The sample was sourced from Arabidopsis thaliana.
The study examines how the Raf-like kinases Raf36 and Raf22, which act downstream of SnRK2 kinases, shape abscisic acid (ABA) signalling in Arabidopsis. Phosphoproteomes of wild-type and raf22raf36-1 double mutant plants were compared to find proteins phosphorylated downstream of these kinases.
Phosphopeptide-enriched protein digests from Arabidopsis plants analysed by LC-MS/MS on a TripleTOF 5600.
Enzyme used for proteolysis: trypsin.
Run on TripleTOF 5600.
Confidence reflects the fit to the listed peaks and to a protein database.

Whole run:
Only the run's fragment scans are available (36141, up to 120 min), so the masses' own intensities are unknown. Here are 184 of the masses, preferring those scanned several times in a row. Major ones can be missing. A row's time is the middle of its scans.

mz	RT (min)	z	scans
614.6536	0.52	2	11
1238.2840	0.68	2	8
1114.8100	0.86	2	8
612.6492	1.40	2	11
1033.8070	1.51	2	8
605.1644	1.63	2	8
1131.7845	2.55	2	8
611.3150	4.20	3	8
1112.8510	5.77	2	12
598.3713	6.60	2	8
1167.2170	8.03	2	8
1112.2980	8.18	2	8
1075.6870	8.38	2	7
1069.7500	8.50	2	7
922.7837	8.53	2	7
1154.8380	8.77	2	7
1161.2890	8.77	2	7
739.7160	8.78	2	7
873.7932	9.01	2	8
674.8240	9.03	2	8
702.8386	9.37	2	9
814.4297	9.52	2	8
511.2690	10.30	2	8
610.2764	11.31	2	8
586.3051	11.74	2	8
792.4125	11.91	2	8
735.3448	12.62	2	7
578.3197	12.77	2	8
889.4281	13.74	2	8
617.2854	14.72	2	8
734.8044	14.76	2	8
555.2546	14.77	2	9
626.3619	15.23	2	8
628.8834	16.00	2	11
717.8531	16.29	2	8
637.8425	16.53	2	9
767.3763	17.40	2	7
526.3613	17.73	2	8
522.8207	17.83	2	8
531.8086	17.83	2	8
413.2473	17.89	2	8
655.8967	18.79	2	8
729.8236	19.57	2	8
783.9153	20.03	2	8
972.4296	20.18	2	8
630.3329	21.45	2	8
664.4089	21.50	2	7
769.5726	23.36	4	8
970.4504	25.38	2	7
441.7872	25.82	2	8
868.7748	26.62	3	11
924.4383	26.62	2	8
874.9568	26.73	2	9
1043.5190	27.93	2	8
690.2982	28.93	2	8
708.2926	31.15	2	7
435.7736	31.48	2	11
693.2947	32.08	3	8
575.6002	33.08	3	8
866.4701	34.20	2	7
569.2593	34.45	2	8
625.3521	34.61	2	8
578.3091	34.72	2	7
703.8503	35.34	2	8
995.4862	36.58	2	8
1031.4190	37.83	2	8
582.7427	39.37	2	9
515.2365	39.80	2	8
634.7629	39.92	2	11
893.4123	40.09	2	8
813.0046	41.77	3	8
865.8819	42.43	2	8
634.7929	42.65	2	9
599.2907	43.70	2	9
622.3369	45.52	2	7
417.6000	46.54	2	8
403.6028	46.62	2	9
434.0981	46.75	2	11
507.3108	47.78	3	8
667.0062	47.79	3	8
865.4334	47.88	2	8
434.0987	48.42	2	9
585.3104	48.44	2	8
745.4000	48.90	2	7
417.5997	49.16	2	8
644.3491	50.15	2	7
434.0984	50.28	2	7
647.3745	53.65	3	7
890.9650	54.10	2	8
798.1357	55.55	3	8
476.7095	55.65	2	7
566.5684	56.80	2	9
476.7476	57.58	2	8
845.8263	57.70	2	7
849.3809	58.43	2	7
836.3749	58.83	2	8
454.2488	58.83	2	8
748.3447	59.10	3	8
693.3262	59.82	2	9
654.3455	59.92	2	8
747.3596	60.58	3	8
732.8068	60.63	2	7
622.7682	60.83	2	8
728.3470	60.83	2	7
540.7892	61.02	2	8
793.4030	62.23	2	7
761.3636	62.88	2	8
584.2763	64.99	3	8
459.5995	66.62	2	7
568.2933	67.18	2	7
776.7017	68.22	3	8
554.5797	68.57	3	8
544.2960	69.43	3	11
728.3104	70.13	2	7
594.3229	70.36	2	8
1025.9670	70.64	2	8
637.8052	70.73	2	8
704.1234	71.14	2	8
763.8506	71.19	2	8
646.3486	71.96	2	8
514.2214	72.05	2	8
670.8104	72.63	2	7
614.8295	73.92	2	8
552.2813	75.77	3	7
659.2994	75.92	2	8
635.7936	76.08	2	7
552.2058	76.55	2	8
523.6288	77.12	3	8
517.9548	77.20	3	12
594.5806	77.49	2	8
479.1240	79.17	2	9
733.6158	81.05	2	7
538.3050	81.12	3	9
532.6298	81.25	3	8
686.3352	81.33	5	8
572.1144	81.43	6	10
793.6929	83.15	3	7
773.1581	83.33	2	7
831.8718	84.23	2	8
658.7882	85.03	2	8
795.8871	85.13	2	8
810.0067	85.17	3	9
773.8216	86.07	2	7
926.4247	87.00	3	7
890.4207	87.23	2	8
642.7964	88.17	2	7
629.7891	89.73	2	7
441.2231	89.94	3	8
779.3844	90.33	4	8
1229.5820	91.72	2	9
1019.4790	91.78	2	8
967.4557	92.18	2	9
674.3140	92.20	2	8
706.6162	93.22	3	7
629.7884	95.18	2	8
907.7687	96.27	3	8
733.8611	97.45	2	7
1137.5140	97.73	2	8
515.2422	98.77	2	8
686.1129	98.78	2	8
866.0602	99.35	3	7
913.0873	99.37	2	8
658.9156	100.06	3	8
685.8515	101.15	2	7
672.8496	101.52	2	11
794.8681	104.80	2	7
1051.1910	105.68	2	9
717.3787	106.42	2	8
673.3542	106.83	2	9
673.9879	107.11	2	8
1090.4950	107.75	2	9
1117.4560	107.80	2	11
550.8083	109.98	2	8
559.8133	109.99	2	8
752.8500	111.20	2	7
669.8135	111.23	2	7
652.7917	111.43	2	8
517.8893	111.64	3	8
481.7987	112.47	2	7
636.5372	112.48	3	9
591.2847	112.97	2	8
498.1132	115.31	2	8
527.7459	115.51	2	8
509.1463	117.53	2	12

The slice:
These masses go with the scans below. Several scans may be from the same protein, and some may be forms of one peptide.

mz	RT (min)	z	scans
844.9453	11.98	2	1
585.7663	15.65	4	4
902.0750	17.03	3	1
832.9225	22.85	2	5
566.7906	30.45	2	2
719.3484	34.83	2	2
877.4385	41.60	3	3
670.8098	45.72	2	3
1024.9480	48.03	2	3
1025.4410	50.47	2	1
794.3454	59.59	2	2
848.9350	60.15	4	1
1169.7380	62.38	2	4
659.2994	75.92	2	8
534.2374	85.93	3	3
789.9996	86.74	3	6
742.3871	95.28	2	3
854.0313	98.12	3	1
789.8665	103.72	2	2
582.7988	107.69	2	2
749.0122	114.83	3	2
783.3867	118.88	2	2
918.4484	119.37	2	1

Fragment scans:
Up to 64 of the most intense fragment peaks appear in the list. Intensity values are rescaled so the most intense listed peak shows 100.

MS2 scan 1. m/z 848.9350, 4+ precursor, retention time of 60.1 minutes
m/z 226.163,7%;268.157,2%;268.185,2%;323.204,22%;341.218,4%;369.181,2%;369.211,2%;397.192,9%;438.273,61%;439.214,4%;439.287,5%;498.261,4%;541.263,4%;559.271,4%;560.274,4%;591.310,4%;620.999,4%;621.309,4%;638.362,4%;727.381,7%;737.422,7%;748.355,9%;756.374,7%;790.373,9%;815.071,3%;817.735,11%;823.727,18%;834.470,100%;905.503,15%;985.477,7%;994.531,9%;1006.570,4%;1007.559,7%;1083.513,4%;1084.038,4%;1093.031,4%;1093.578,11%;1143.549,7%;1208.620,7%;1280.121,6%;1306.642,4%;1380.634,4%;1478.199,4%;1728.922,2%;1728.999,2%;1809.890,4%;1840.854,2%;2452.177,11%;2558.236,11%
Leading candidate: KEEATPAPAVVET(ph)PVKEPETTTTAPVAEPPKP as its M+1 isotope
How sure: low, 50%
Competing matches: KEEATPAPAVVETPVKEPET(ph)TTTAPVAEPPKP as its M+1 isotope (very low, 15%); KEEATPAPAVVETPVKEPETT(ph)TTAPVAEPPKP as its M+1 isotope (very low, 15%); KEEATPAPAVVETPVKEPETTT(ph)TAPVAEPPKP as its M+1 isotope (very low, 5%)
The fragments leave the site open.
Protein: Plasma membrane-associated cation-binding protein 1 (PCAP1, Q96262)
Peak annotations for the first candidate:
341.218 y3
369.181 b3-H2O
369.211 y7++
438.273 y4
541.263 b5-H2O
559.271 b5
560.274 b5 13C
591.310 int. PVAEPP
638.362 y6
737.422 y7
834.470 y8
905.503 y9
985.477 b28+++
994.531 b10
1006.570 y10
1083.513 b20-H2O++
1093.578 b11
2558.236 b24

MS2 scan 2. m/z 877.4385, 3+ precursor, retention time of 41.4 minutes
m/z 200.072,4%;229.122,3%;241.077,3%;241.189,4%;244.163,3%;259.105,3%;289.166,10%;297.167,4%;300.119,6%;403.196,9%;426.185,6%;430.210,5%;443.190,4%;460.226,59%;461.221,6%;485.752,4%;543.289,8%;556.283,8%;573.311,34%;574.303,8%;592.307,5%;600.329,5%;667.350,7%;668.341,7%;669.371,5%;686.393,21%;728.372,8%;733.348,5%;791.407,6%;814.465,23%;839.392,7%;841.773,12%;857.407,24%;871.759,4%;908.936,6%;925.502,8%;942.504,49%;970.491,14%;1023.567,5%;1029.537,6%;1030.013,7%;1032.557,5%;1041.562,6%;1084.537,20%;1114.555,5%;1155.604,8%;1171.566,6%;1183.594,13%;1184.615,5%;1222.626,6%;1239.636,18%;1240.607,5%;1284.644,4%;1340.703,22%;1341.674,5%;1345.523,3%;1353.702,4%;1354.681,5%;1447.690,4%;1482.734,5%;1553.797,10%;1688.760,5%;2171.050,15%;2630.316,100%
Leading candidate: no confident match

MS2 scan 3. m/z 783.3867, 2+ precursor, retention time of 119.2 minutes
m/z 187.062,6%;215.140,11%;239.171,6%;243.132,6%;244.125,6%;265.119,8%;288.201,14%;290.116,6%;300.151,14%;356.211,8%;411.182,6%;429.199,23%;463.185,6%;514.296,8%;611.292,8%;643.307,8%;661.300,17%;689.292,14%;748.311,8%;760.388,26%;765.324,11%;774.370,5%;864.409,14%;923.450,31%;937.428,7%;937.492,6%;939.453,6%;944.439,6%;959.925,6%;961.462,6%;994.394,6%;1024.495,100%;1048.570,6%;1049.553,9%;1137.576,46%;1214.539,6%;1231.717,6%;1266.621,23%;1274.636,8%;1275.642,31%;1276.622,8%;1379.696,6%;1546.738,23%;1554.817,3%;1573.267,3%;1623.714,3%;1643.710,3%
Leading candidate: GELEITYVDEELR
How sure: very high, 99%
Competing matches: nothing close
Protein: Probable plastid-lipid-associated protein 4, chloroplastic (PAP4, Q9LU85) (or a close relative)
Peak annotations:
215.140 int. IT
243.132 int. EL
265.119 int. TY
288.201 y2
300.151 b3
411.182 b4-H2O
429.199 b4
643.307 y5-H2O
760.388 y6
774.370 precursor-H2O++
923.450 y7
1024.495 y8
1137.576 y9
1266.621 y10
1379.696 y11

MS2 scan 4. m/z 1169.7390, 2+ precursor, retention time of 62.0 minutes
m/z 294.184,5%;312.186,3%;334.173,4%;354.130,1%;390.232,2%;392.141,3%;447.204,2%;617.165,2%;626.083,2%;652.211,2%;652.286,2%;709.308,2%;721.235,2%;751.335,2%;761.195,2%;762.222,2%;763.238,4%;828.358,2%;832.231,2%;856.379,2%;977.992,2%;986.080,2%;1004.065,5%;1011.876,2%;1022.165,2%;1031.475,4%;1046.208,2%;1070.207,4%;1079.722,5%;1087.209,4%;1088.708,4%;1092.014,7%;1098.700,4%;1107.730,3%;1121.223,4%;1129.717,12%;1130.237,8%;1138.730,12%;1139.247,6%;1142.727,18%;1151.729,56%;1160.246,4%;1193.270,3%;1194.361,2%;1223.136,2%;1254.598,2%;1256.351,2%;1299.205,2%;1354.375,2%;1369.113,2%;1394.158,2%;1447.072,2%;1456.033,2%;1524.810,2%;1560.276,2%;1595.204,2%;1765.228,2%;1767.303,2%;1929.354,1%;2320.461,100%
Leading candidate: unknown

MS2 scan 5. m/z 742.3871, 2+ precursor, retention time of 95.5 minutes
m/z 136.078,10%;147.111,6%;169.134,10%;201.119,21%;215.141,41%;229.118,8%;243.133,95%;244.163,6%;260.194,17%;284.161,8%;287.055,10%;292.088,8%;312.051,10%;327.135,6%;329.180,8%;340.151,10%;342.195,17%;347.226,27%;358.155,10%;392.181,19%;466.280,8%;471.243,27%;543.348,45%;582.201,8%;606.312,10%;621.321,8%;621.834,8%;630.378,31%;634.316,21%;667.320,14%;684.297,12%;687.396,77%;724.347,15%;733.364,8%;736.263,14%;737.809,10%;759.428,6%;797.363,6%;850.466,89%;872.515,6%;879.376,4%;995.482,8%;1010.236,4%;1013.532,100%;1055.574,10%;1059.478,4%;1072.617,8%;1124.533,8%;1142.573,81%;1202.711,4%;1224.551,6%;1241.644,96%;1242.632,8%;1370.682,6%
Leading candidate: IEVEYYGSPVSLK
How sure: very high, 99%
Competing matches: nothing close
Protein: Ribosome-recycling factor, chloroplastic (RRF, Q9M1X0)
Peak annotations:
136.078 imm. Y
147.111 y1
215.141 a2
229.118 int. EV
243.133 b2
260.194 y2
284.161 int. SPV
327.135 int. YY
347.226 y3
392.181 int. VEY
471.243 b4
543.348 y5
606.312 a5
621.321 y11++
630.378 y6
634.316 b5
687.396 y7
797.363 b6
850.466 y8
1013.532 y9
1142.573 y10
1241.644 y11
1370.682 y12

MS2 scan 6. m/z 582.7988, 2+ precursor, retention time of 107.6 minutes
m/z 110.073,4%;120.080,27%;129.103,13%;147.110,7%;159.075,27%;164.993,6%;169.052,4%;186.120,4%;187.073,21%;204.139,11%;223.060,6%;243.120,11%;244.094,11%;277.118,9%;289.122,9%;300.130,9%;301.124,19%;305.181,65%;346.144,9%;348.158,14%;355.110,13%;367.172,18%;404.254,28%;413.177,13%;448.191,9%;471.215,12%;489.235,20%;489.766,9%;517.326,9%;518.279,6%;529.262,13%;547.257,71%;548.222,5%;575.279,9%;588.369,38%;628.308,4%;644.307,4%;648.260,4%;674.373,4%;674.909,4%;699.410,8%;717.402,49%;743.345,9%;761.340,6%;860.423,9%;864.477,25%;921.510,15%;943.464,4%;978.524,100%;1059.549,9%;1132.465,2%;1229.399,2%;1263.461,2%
Leading candidate: DAGGFEALVTGK
How sure: very high, 99%
Competing matches: nothing close
Protein: Probable plastid-lipid-associated protein 13, chloroplastic (PAP13, Q8S9M1) (or a close relative)
Peak annotations:
120.080 imm. F
129.103 y1-H2O
147.110 y1
159.075 a2
187.073 b2
244.094 b3
277.118 int. FE
305.181 y3
404.254 y4
448.191 b5
489.766 y10++
517.326 y5
588.369 y6
648.260 b7
699.410 y7-H2O
717.402 y7
743.345 b8-H2O
761.340 b8
860.423 b9
864.477 y8
921.510 y9
943.464 b10-H2O
978.524 y10

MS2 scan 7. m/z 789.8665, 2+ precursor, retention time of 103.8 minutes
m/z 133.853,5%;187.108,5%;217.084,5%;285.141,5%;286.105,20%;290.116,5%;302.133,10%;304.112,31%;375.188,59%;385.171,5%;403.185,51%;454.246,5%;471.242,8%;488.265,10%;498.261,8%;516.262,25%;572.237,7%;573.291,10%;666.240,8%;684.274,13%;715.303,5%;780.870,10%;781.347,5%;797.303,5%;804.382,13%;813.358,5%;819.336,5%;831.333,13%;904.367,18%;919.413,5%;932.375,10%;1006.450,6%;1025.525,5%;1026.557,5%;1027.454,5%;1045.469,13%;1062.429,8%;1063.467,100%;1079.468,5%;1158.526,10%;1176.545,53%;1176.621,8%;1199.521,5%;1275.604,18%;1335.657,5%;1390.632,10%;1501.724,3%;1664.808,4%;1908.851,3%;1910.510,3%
Leading candidate: TSDVIGSDEGTHFTL
How sure: very high, 99%
Competing matches: nothing close
Protein: PYK10-binding protein 1 (PBP1, O04314)
Peak annotations:
286.105 b3-H2O
302.133 int. SDV
304.112 b3
375.188 a4
385.171 b4-H2O
403.185 b4
498.261 b5-H2O
516.262 b5
573.291 b6
715.303 b14-H2O++
780.870 precursor-H2O++
781.347 precursor-NH3++
804.382 y7
919.413 y8
1006.450 y9
1045.469 y10-H2O
1063.467 y10
1158.526 y11-H2O
1176.545 y11
1199.521 b12
1275.604 y12
1390.632 y13

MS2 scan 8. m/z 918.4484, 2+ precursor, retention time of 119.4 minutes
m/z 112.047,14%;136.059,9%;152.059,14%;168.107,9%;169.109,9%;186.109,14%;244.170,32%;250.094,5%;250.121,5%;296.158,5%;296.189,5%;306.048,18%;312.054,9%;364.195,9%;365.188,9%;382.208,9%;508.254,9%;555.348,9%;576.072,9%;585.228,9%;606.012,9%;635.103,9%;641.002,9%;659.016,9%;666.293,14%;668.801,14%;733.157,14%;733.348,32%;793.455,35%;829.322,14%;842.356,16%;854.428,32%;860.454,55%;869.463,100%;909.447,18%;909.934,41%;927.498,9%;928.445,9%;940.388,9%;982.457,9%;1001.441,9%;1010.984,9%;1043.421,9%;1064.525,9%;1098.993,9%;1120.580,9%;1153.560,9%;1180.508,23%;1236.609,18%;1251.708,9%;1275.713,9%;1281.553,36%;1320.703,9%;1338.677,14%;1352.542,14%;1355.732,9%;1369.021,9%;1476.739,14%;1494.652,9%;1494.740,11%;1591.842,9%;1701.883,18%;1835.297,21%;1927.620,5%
Leading candidate: KLEIATHNSGSLSSS(ph)PK
How sure: moderate, 70%
Competing matches: KLEIATHNSGSLSS(ph)SPK (very low, 15%); KLEIATHNSGSLS(ph)SSPK (very low, 15%)
The fragments leave the site open.
Protein: MA3 DOMAIN-CONTAINING TRANSLATION REGULATORY FACTOR 1 (MRF1, Q94BR1)
Peak annotations for the first candidate:
244.170 y2
555.348 b5
585.228 y5
733.348 y14++
793.455 b7
842.356 y8
869.463 precursor-H3PO4++
909.447 precursor-H2O++
909.934 precursor-NH3++
1043.421 y10
1120.580 b11-H2O
1180.508 y11
1281.553 y12
1320.703 b13-H2O
1338.677 b13
1494.740 b15-H3PO4

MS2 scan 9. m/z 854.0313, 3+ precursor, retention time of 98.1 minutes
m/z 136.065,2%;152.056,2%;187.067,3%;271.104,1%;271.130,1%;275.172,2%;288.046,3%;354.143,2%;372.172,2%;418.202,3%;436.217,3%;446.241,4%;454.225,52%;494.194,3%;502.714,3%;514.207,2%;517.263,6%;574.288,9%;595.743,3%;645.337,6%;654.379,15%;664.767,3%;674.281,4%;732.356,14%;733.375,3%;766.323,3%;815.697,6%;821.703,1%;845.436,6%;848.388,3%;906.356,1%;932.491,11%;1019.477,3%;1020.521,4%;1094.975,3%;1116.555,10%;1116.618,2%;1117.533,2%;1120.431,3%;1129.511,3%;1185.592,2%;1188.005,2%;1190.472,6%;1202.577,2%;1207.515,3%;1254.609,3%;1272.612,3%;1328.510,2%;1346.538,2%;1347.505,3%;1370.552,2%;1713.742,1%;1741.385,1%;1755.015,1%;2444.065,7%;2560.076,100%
Leading candidate: GEGGAAADHHSEASS(ph)PSSLSAGAGNGAK
How sure: moderate, 75%
Competing matches: GEGGAAADHHSEAS(ph)SPSSLSAGAGNGAK (very low, 10%)
The fragments leave the site open.
Protein: Regulator of nonsense transcripts 1 homolog (UPF1, Q9FJR0)
Peak annotations for the first candidate:
275.172 y3
354.143 b5-H2O
446.241 y5
517.263 y6
574.288 y7
595.743 b13++
645.337 y8
732.356 y9
766.323 b9
845.436 y10
932.491 y11
1094.975 y23++
1116.555 y13
1185.592 y14-H3PO4
1190.472 b13
1272.612 y15-H3PO4
1346.538 b15-H3PO4
2560.076 precursor

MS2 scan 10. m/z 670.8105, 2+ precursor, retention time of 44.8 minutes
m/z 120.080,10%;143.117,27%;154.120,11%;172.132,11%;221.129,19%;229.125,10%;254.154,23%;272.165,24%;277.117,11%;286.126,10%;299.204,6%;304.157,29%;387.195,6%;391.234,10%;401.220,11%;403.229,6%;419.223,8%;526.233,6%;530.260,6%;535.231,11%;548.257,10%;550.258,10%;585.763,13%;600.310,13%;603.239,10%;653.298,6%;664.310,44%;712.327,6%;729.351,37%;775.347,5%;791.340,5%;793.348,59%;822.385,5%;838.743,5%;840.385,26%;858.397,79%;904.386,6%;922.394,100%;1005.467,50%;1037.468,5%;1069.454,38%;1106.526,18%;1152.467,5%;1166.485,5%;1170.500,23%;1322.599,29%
Leading candidate: GLTFEENM(ox)VER
How sure: very high, 99%
Competing matches: nothing close
Protein: hypothetical protein (AT9943_LOCUS1391, A0A7G2DTK3)
Peak annotations:
120.080 imm. F
143.117 a2
254.154 b3-H2O
272.165 b3
277.117 int. FE
304.157 y2
391.234 a4
401.220 b4-H2O
403.229 y3
419.223 b4
526.233 y8-H2O++
530.260 b5-H2O
535.231 y8++
550.258 y4
585.763 y9++
600.310 y5-CH4SO
664.310 y5
729.351 y6-CH4SO
775.347 y6-H2O
793.348 y6
858.397 y7-CH4SO
904.386 y7-H2O
922.394 y7
1037.468 b9
1069.454 y8
1166.485 b10
1170.500 y9

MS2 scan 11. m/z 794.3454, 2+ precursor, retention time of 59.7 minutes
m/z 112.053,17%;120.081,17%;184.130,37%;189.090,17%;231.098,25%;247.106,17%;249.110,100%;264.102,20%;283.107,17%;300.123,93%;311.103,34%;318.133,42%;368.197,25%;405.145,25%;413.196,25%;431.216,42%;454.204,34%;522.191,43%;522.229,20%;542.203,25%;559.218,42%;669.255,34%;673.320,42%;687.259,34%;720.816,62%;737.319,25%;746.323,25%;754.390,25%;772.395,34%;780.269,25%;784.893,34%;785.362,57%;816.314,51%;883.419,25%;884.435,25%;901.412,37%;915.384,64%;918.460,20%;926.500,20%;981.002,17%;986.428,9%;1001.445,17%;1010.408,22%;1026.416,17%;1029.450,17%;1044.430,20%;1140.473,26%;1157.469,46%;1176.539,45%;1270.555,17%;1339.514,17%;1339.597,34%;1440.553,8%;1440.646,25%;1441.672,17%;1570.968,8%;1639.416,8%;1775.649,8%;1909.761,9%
Leading candidate: DTTLNGAVEQM(ox)YTE
How sure: very high, 99%
Competing matches: nothing close
Protein: Large ribosomal subunit protein eL20y (RPL18AB, P51418) (or a close relative)
Peak annotations:
189.090 a2
231.098 y2-H2O
249.110 y2
300.123 b3-H2O
318.133 b3
405.145 int. EQM(ox)
413.196 b4-H2O
431.216 b4
559.218 y4
669.255 y5-H2O
673.320 b7
687.259 y5
754.390 b8-H2O
772.395 b8
816.314 y6
883.419 b9-H2O
901.412 b9
915.384 y7
986.428 y8
1026.416 y9-NH3
1140.473 y10-NH3
1157.469 y10
1176.539 b11
1270.555 y11
1339.597 b12
1440.646 b13

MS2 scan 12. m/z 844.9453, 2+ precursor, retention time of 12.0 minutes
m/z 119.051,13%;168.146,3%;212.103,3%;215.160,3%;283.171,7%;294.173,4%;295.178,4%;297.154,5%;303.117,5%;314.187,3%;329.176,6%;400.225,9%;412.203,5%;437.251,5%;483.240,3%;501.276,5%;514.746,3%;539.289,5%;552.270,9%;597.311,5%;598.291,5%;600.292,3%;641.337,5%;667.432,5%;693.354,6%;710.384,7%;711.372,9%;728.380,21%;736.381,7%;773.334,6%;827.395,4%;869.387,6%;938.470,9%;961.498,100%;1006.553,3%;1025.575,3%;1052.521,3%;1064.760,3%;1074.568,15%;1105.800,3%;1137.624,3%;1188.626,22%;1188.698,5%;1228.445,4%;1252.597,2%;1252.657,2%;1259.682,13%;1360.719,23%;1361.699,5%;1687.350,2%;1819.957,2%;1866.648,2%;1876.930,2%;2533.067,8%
Leading candidate: AGTVTANIPQAIEEFK
How sure: high, 90%
Competing matches: nothing close
Protein: Large ribosomal subunit protein uL1c (RPL1, Q9LY66)
Peak annotations:
212.103 b3-H2O
297.154 int. PQA
329.176 b4
501.276 b6
552.270 y4
597.311 b7-H2O
598.291 b7-NH3
710.384 b8-H2O
711.372 b8-NH3
728.380 b8
736.381 y6
961.498 y8
1074.568 y9
1137.624 b12
1188.626 y10
1259.682 y11
1360.719 y12

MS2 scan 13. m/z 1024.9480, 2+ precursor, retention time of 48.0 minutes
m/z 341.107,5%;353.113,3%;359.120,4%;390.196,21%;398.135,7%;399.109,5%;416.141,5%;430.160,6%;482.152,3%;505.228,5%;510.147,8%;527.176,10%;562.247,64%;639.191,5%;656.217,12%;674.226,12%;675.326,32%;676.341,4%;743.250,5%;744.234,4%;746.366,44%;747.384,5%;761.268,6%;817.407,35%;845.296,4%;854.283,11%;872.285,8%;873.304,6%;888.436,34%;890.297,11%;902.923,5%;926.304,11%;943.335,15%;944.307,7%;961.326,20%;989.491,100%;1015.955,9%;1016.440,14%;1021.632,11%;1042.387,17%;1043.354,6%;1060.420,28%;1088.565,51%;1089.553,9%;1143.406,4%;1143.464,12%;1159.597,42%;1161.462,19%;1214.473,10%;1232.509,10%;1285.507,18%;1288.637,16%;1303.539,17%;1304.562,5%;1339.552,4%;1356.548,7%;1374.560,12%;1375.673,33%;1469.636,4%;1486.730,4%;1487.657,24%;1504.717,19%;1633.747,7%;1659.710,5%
Leading candidate: EDNGEESEAVTAAAIGDGGEK
How sure: very high, 99%
Competing matches: nothing close
Protein: hypothetical protein (At4g37300, A0A7G2F438)
Peak annotations:
341.107 b3-H2O
359.120 b3
390.196 y4
398.135 b4-H2O
399.109 b4-NH3
416.141 b4
430.160 int. NGEE
505.228 y5
527.176 b5-H2O
562.247 y6
656.217 b6-H2O
674.226 b6
675.326 y7
743.250 b7-H2O
744.234 b7-NH3
746.366 y8
761.268 b7
817.407 y9
872.285 b8-H2O
888.436 y10
890.297 b8
902.923 y19++
943.335 b9-H2O
944.307 b9-NH3
961.326 b9
989.491 y11
1015.955 precursor-H2O++
1016.440 precursor-NH3++
1042.387 b10-H2O
1060.420 b10
1088.565 y12
1143.464 b11-H2O
1159.597 y13
1161.462 b11
1214.473 b12-H2O
1232.509 b12
1285.507 b13-H2O
1288.637 y14
1303.539 b13
1356.548 b14-H2O
1374.560 b14
1375.673 y15
1469.636 b15-H2O
1486.730 y16-H2O
1487.657 b15
1504.717 y16
1633.747 y17
1659.710 b17

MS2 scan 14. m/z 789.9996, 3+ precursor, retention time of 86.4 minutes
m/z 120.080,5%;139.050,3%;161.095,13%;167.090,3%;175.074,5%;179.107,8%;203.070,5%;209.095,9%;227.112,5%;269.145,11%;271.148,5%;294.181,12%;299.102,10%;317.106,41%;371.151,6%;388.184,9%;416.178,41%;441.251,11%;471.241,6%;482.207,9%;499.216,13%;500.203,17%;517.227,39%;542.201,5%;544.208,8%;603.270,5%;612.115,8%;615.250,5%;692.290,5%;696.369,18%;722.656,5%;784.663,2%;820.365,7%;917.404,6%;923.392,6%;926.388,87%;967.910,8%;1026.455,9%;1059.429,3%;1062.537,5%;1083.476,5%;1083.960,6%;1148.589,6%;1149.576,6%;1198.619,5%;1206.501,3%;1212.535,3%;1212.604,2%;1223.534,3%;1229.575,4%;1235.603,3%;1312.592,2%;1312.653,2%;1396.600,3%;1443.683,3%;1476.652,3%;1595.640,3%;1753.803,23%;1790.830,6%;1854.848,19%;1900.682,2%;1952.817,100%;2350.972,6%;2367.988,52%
Leading candidate: DSNVTPDDDVSGM(ox)RS(ph)PSAFFK
How sure: high, 85%
Competing matches: nothing close
Protein: Enhancer of mRNA-decapping protein 4 (VCS, Q9LTT8)
Peak annotations:
120.080 imm. F
175.074 a2
203.070 b2
294.181 y2
299.102 b3-H2O
317.106 b3
388.184 a4
416.178 b4
441.251 y3
499.216 b5-H2O
500.203 b5-NH3
517.227 b5
603.270 y10-H2O++
696.369 y6
926.388 y16++
967.910 y17-H2O++
1026.455 y18++
1083.476 y19++
1206.501 y10-NH3
1212.604 y11-H3PO4
1223.534 y10
1753.803 y16-H3PO4
1854.848 y17-H3PO4
1952.817 y17
2367.988 precursor

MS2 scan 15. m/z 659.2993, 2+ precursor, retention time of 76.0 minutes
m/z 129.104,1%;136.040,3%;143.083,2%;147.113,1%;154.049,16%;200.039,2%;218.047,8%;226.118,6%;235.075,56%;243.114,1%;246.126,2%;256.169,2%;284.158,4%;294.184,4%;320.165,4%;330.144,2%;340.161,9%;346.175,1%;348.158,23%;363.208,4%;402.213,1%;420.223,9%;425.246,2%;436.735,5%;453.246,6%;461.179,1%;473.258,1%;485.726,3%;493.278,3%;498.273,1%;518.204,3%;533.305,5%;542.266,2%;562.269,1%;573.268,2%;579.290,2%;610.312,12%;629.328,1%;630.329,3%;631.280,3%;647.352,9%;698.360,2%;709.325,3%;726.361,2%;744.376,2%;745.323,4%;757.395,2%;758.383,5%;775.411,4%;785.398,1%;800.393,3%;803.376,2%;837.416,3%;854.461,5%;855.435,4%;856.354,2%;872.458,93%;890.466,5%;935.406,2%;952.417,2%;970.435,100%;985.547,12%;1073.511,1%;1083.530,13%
Leading candidate: SM(ox)IPQNLGS(ph)FK
How sure: very high, 99%
Competing matches: nothing close
Protein: Patellin-3 (PATL3, Q56Z59)
Peak annotations:
129.104 y1-H2O
147.113 y1
226.118 int. PQ
235.075 b2
284.158 b3-CH4SO
294.184 y2
320.165 a3
330.144 b3-H2O
340.161 int. PQN
348.158 b3
363.208 y3-H3PO4
420.223 y4-H3PO4
436.735 y8-H3PO4++
453.246 int. IPQN
461.179 y3
485.726 y8++
493.278 y9-H3PO4++
518.204 y4
533.305 y5-H3PO4
542.266 y9++
573.268 b5
610.312 precursor-H3PO4++
631.280 y5
647.352 y6-H3PO4
745.323 y6
775.411 y7-H3PO4
800.393 b7
856.354 y7-NH3
872.458 y8-H3PO4
952.417 y8-H2O
970.435 y8
985.547 y9-H3PO4
1073.511 b10-H3PO4
1083.530 y9

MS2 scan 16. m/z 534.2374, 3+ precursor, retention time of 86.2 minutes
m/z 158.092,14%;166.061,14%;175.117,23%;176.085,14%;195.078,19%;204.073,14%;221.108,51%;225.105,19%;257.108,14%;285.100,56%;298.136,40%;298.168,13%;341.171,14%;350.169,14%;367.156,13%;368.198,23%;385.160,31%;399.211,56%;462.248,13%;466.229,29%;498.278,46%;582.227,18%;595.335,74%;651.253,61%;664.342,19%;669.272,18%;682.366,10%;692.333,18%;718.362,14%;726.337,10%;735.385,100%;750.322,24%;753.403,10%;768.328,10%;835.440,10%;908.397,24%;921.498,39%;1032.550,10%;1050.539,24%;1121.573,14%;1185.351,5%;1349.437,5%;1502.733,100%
Leading candidate: M(ox)HPAESVAS(ph)PVSHR
How sure: very high, 99%
Competing matches: nothing close
Protein: SNF1-related protein kinase catalytic subunit alpha KIN10 (KIN10, Q38997)
Peak annotations:
158.092 y1-NH3
175.117 y1
257.108 a2
285.100 b2
298.136 int. PAE
298.168 y5++
368.198 y7-H3PO4++
399.211 y3
498.278 y4
582.227 b5
595.335 y5
651.253 b6-H2O
664.342 y6-H3PO4
669.272 b6
735.385 y7-H3PO4
750.322 b7-H2O
768.328 b7
908.397 b9-H3PO4
921.498 y9-H3PO4
1050.539 y10-H3PO4
1121.573 y11-H3PO4

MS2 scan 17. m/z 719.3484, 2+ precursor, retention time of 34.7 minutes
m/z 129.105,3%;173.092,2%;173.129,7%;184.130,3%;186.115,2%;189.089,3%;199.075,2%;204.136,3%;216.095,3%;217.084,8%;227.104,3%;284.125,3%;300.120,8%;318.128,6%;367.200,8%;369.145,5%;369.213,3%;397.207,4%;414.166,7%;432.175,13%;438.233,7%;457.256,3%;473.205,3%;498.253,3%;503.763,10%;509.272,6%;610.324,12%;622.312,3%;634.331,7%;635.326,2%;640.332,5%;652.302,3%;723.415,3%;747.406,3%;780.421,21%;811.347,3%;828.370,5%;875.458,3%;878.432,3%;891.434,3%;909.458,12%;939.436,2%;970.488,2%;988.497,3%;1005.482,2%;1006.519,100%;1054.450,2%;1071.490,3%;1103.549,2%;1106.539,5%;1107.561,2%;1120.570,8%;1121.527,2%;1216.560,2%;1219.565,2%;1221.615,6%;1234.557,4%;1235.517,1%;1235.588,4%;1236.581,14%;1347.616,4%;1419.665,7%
Leading candidate: TDTNPEGLTAAYGK
How sure: very high, 99%
Competing matches: nothing close
Protein: hypothetical protein (AT9943_LOCUS1391, A0A7G2DTK3)
Peak annotations:
173.092 int. TA
189.089 a2
199.075 b2-H2O
204.136 y2
217.084 b2
227.104 int. PE
284.125 int. PEG
300.120 b3-H2O
318.128 b3
367.200 y3
397.207 int. PEGL
414.166 b4-H2O
432.175 b4
438.233 y4
498.253 int. PEGLT
503.763 y10++
509.272 y5
610.324 y6
723.415 y7
780.421 y8
811.347 b8-NH3
828.370 b8
909.458 y9
988.497 y10-H2O
1006.519 y10
1054.450 b11-NH3
1071.490 b11
1103.549 y11-NH3
1120.570 y11
1216.560 b12-H2O
1221.615 y12
1234.557 b12

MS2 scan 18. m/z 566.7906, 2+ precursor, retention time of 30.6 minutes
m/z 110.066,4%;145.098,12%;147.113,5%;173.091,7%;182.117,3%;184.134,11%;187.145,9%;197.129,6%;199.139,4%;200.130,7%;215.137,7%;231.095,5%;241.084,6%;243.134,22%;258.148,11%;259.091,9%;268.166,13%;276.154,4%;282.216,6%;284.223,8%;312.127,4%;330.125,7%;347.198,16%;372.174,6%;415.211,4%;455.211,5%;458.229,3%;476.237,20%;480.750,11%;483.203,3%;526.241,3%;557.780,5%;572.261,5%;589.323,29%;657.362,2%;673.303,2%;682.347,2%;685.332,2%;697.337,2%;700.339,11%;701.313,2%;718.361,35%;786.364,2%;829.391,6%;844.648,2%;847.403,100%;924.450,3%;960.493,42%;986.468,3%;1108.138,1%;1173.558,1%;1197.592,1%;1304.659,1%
Leading candidate: ATIEEIEAEK
How sure: very high, 99%
Competing matches: nothing close
Protein: Ribosome-recycling factor, chloroplastic (RRF, Q9M1X0)
Peak annotations:
145.098 a2
147.113 y1
173.091 b2
187.145 int. TI-CO
197.129 int. TI-H2O
215.137 int. TI
241.084 int. EE-H2O
243.134 int. IE
258.148 y2-H2O
259.091 int. EE
268.166 b3-H2O
276.154 y2
347.198 y3
372.174 int. IEE
415.211 b4
458.229 y4-H2O
476.237 y4
480.750 y8++
526.241 b5-H2O
557.780 precursor-H2O++
589.323 y5
700.339 y6-H2O
718.361 y6
829.391 y7-H2O
847.403 y7
960.493 y8
986.468 b9

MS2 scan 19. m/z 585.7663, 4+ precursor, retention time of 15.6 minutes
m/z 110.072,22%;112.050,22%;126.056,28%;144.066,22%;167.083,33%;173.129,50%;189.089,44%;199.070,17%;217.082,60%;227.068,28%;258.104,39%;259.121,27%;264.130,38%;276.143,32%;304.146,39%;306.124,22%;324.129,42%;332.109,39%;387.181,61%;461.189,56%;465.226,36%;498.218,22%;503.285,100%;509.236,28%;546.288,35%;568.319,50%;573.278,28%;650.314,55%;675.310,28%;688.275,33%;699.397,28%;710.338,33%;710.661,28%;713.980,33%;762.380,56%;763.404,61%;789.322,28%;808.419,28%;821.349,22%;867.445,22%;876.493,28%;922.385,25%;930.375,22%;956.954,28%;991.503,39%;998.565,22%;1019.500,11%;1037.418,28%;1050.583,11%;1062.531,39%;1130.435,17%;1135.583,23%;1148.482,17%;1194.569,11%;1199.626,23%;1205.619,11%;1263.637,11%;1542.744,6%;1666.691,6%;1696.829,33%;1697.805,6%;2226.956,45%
Leading candidate: LSEDTGS(ph)PHHHADILM(ox)VQEK
How sure: moderate, 80%
Competing matches: LS(ph)EDTGSPHHHADILM(ox)VQEK (very low, 10%); LSEDT(ph)GSPHHHADILM(ox)VQEK (very low, 5%)
The fragments leave the site open.
Protein: AT-rich interactive domain-containing protein 3 (ARID3, Q940Y3)
Peak annotations for the first candidate:
110.072 imm. H
173.129 a2
324.129 int. HAD
332.109 int. SED
387.181 y3-NH3
461.189 int. HHAD
503.285 y4
509.236 int. PHHH
650.314 y5
713.980 y18+++
763.404 y6
789.322 b14++
876.493 y7
956.954 y17-H3PO4++
991.503 y8
1062.531 y9
1199.626 y10
1696.829 y15-H3PO4
2226.956 y19

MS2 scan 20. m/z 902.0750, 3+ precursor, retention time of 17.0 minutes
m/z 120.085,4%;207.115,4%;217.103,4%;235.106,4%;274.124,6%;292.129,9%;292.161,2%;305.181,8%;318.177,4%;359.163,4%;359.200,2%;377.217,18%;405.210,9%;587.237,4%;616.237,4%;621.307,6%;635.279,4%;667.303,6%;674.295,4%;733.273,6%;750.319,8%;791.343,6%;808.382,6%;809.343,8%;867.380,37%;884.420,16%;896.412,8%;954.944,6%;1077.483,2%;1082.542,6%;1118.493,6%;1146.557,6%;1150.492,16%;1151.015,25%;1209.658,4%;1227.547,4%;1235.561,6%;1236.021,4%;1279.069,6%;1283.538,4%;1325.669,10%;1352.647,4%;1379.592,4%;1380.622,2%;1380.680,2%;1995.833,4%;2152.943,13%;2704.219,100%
Leading candidate: FSGIFDEGLTESQM(ox)IEHM(ox)SDLASK
How sure: high, 90%
Competing matches: nothing close
Protein: Glycine dehydrogenase (decarboxylating) 2, mitochondrial (GLDP2, O80988)
Peak annotations:
207.115 a2
235.106 b2
292.129 b3
305.181 y3
318.177 int. GIF
377.217 a4
405.210 b4
667.303 b6
750.319 y7-NH3
896.412 precursor-NH3+++
954.944 y17++
1082.542 y10-CH4SO
1146.557 y10
1150.492 y20++
1227.547 b22-NH3++
1235.561 y22++
1236.021 b22++
1279.069 y23++
2152.943 y19

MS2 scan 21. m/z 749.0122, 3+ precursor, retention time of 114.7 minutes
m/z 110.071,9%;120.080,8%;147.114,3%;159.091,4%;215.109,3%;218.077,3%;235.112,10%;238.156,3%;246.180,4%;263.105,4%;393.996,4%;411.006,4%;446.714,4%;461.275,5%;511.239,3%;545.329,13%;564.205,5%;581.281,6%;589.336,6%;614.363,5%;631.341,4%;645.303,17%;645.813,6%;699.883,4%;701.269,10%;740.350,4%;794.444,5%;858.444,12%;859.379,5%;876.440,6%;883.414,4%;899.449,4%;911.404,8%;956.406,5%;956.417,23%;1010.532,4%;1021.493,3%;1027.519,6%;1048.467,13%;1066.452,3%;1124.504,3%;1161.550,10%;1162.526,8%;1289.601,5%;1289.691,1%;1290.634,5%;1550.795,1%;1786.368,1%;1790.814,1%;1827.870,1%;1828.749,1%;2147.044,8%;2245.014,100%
Leading candidate: FDWDHPLHLQPM(ox)S(ph)PTTVK
How sure: very high, 99%
Competing matches: nothing close
Protein: UDP-glucose 6-dehydrogenase 2 (UGD2, Q9LIA8) (or a close relative)
Peak annotations:
110.071 imm. H
120.080 imm. F
147.114 y1
159.091 imm. W
235.112 a2
246.180 y2
263.105 b2
545.329 y5
564.205 b4
581.281 b9++
614.363 y6-H3PO4
645.303 b10++
701.269 b5
858.444 y8-H3PO4
859.379 y7
883.414 a7
911.404 b7
956.417 y8
1048.467 b8
1066.452 y9-H2O
1161.550 b9
1289.601 b10
2245.014 precursor

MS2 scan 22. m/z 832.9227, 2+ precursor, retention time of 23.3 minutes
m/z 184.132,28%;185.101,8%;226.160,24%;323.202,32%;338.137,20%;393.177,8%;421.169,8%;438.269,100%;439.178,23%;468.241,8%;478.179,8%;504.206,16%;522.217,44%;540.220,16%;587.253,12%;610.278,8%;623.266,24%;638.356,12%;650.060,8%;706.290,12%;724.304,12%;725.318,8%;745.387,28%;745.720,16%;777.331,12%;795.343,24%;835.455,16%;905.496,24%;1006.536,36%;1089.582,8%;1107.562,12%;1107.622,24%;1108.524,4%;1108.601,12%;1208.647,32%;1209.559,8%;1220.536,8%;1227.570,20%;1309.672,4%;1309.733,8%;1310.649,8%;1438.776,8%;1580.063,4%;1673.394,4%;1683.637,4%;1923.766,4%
Leading candidate: EPETTTTAPVAEPPKP
How sure: high, 90%
Competing matches: nothing close
Protein: Plasma membrane-associated cation-binding protein 1 (PCAP1, Q96262)
Peak annotations:
338.137 b3-H2O
438.269 y4
439.178 b4-H2O
540.220 b5-H2O
638.356 y6
905.496 y9
1089.582 y11-H2O
1107.622 y11
1208.647 y12
1209.559 b12-H2O
1227.570 b12

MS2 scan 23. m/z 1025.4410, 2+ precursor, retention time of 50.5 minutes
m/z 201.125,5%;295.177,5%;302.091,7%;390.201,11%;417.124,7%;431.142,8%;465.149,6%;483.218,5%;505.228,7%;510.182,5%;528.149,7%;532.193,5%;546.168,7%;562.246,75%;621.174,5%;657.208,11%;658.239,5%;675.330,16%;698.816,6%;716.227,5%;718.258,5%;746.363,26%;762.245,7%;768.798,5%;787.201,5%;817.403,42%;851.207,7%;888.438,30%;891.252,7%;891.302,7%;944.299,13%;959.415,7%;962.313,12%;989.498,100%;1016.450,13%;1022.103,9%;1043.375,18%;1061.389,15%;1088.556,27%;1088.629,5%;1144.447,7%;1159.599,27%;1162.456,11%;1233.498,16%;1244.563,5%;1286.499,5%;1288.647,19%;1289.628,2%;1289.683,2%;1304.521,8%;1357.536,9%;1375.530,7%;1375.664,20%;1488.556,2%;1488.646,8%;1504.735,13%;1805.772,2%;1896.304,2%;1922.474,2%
Compared with scan 13, the neutral mass is about 0.99 Da heavier. The peaks in common include scan 13's y9, y10, y11, y12, y13, y14, y15 and y16. Moved by the same mass: scan 13's b4 to 417.124, b7 to 762.245, b8 to 891.302, b9 to 962.313, b10 to 1061.389.
Leading candidate: EDN(deam)GEESEAVTAAAIGDGGEK
How sure: high, 95%
Competing matches: nothing close
Protein: hypothetical protein (At4g37300, A0A7G2F438)
Peak annotations:
201.125 int. VT
390.201 y4
417.124 b4
431.142 int. N(deam)GEE
505.228 y5
528.149 b5-H2O
546.168 b5
562.246 y6
657.208 b6-H2O
675.330 y7
746.363 y8
762.245 b7
817.403 y9
888.438 y10
891.302 b8
944.299 b9-H2O
962.313 b9
989.498 y11
1016.450 precursor-H2O++
1043.375 b10-H2O
1061.389 b10
1088.556 y12
1144.447 b11-H2O
1159.599 y13
1162.456 b11
1233.498 b12
1286.499 b13-H2O
1288.647 y14
1304.521 b13
1357.536 b14-H2O
1375.530 b14
1375.664 y15
1488.646 b15
1504.735 y16
1805.772 y19

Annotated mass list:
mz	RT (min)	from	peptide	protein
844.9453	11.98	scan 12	AGTVTANIPQAIEEFK	RPL1
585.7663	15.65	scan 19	LSEDTGS(ph)PHHHADILM(ox)VQEK (site uncertain)	ARID3
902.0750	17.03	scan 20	FSGIFDEGLTESQM(ox)IEHM(ox)SDLASK	GLDP2
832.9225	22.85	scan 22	EPETTTTAPVAEPPKP	PCAP1
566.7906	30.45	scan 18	ATIEEIEAEK	RRF
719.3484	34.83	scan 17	TDTNPEGLTAAYGK	hypothetical protein (A0A7G2DTK3)
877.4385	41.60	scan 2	not assigned	-
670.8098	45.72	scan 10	GLTFEENM(ox)VER	hypothetical protein (A0A7G2DTK3)
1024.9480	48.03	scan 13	EDNGEESEAVTAAAIGDGGEK	hypothetical protein (A0A7G2F438)
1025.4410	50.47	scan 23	EDN(deam)GEESEAVTAAAIGDGGEK	hypothetical protein (A0A7G2F438)
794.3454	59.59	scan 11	DTTLNGAVEQM(ox)YTE	RPL18AB (or a close relative)
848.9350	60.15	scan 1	KEEATPAPAVVET(ph)PVKEPETTTTAPVAEPPKP as its M+1 isotope (site uncertain)	PCAP1
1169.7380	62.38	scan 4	not assigned	-
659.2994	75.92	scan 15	SM(ox)IPQNLGS(ph)FK	PATL3
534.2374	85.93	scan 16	M(ox)HPAESVAS(ph)PVSHR	KIN10
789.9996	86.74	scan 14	DSNVTPDDDVSGM(ox)RS(ph)PSAFFK	VCS
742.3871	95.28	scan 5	IEVEYYGSPVSLK	RRF
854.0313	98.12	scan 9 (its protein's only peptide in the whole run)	GEGGAAADHHSEASS(ph)PSSLSAGAGNGAK (site uncertain)	UPF1 (rests on one peptide)
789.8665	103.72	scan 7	TSDVIGSDEGTHFTL	PBP1
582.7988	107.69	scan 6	DAGGFEALVTGK	PAP13 (or a close relative)
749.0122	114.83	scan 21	FDWDHPLHLQPM(ox)S(ph)PTTVK	UGD2 (or a close relative)
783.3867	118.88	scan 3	GELEITYVDEELR	PAP4 (or a close relative)
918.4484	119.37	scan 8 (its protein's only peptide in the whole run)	KLEIATHNSGSLSSS(ph)PK (site uncertain)	MRF1 (rests on one peptide)

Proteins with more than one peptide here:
- Scans 1 and 22: 2 peptides of Plasma membrane-associated cation-binding protein 1 (PCAP1, Q96262). These scans cover residues 194-225 of its 225 residues.
- Scans 5 and 18: 2 peptides of Ribosome-recycling factor, chloroplastic (RRF, Q9M1X0). These scans cover residues 83-92 and 130-142 of its 275 residues.
- Scans 10 and 17: 2 peptides of hypothetical protein (AT9943_LOCUS1391, A0A7G2DTK3). These scans cover residues 159-172 and 249-259 of its 404 residues.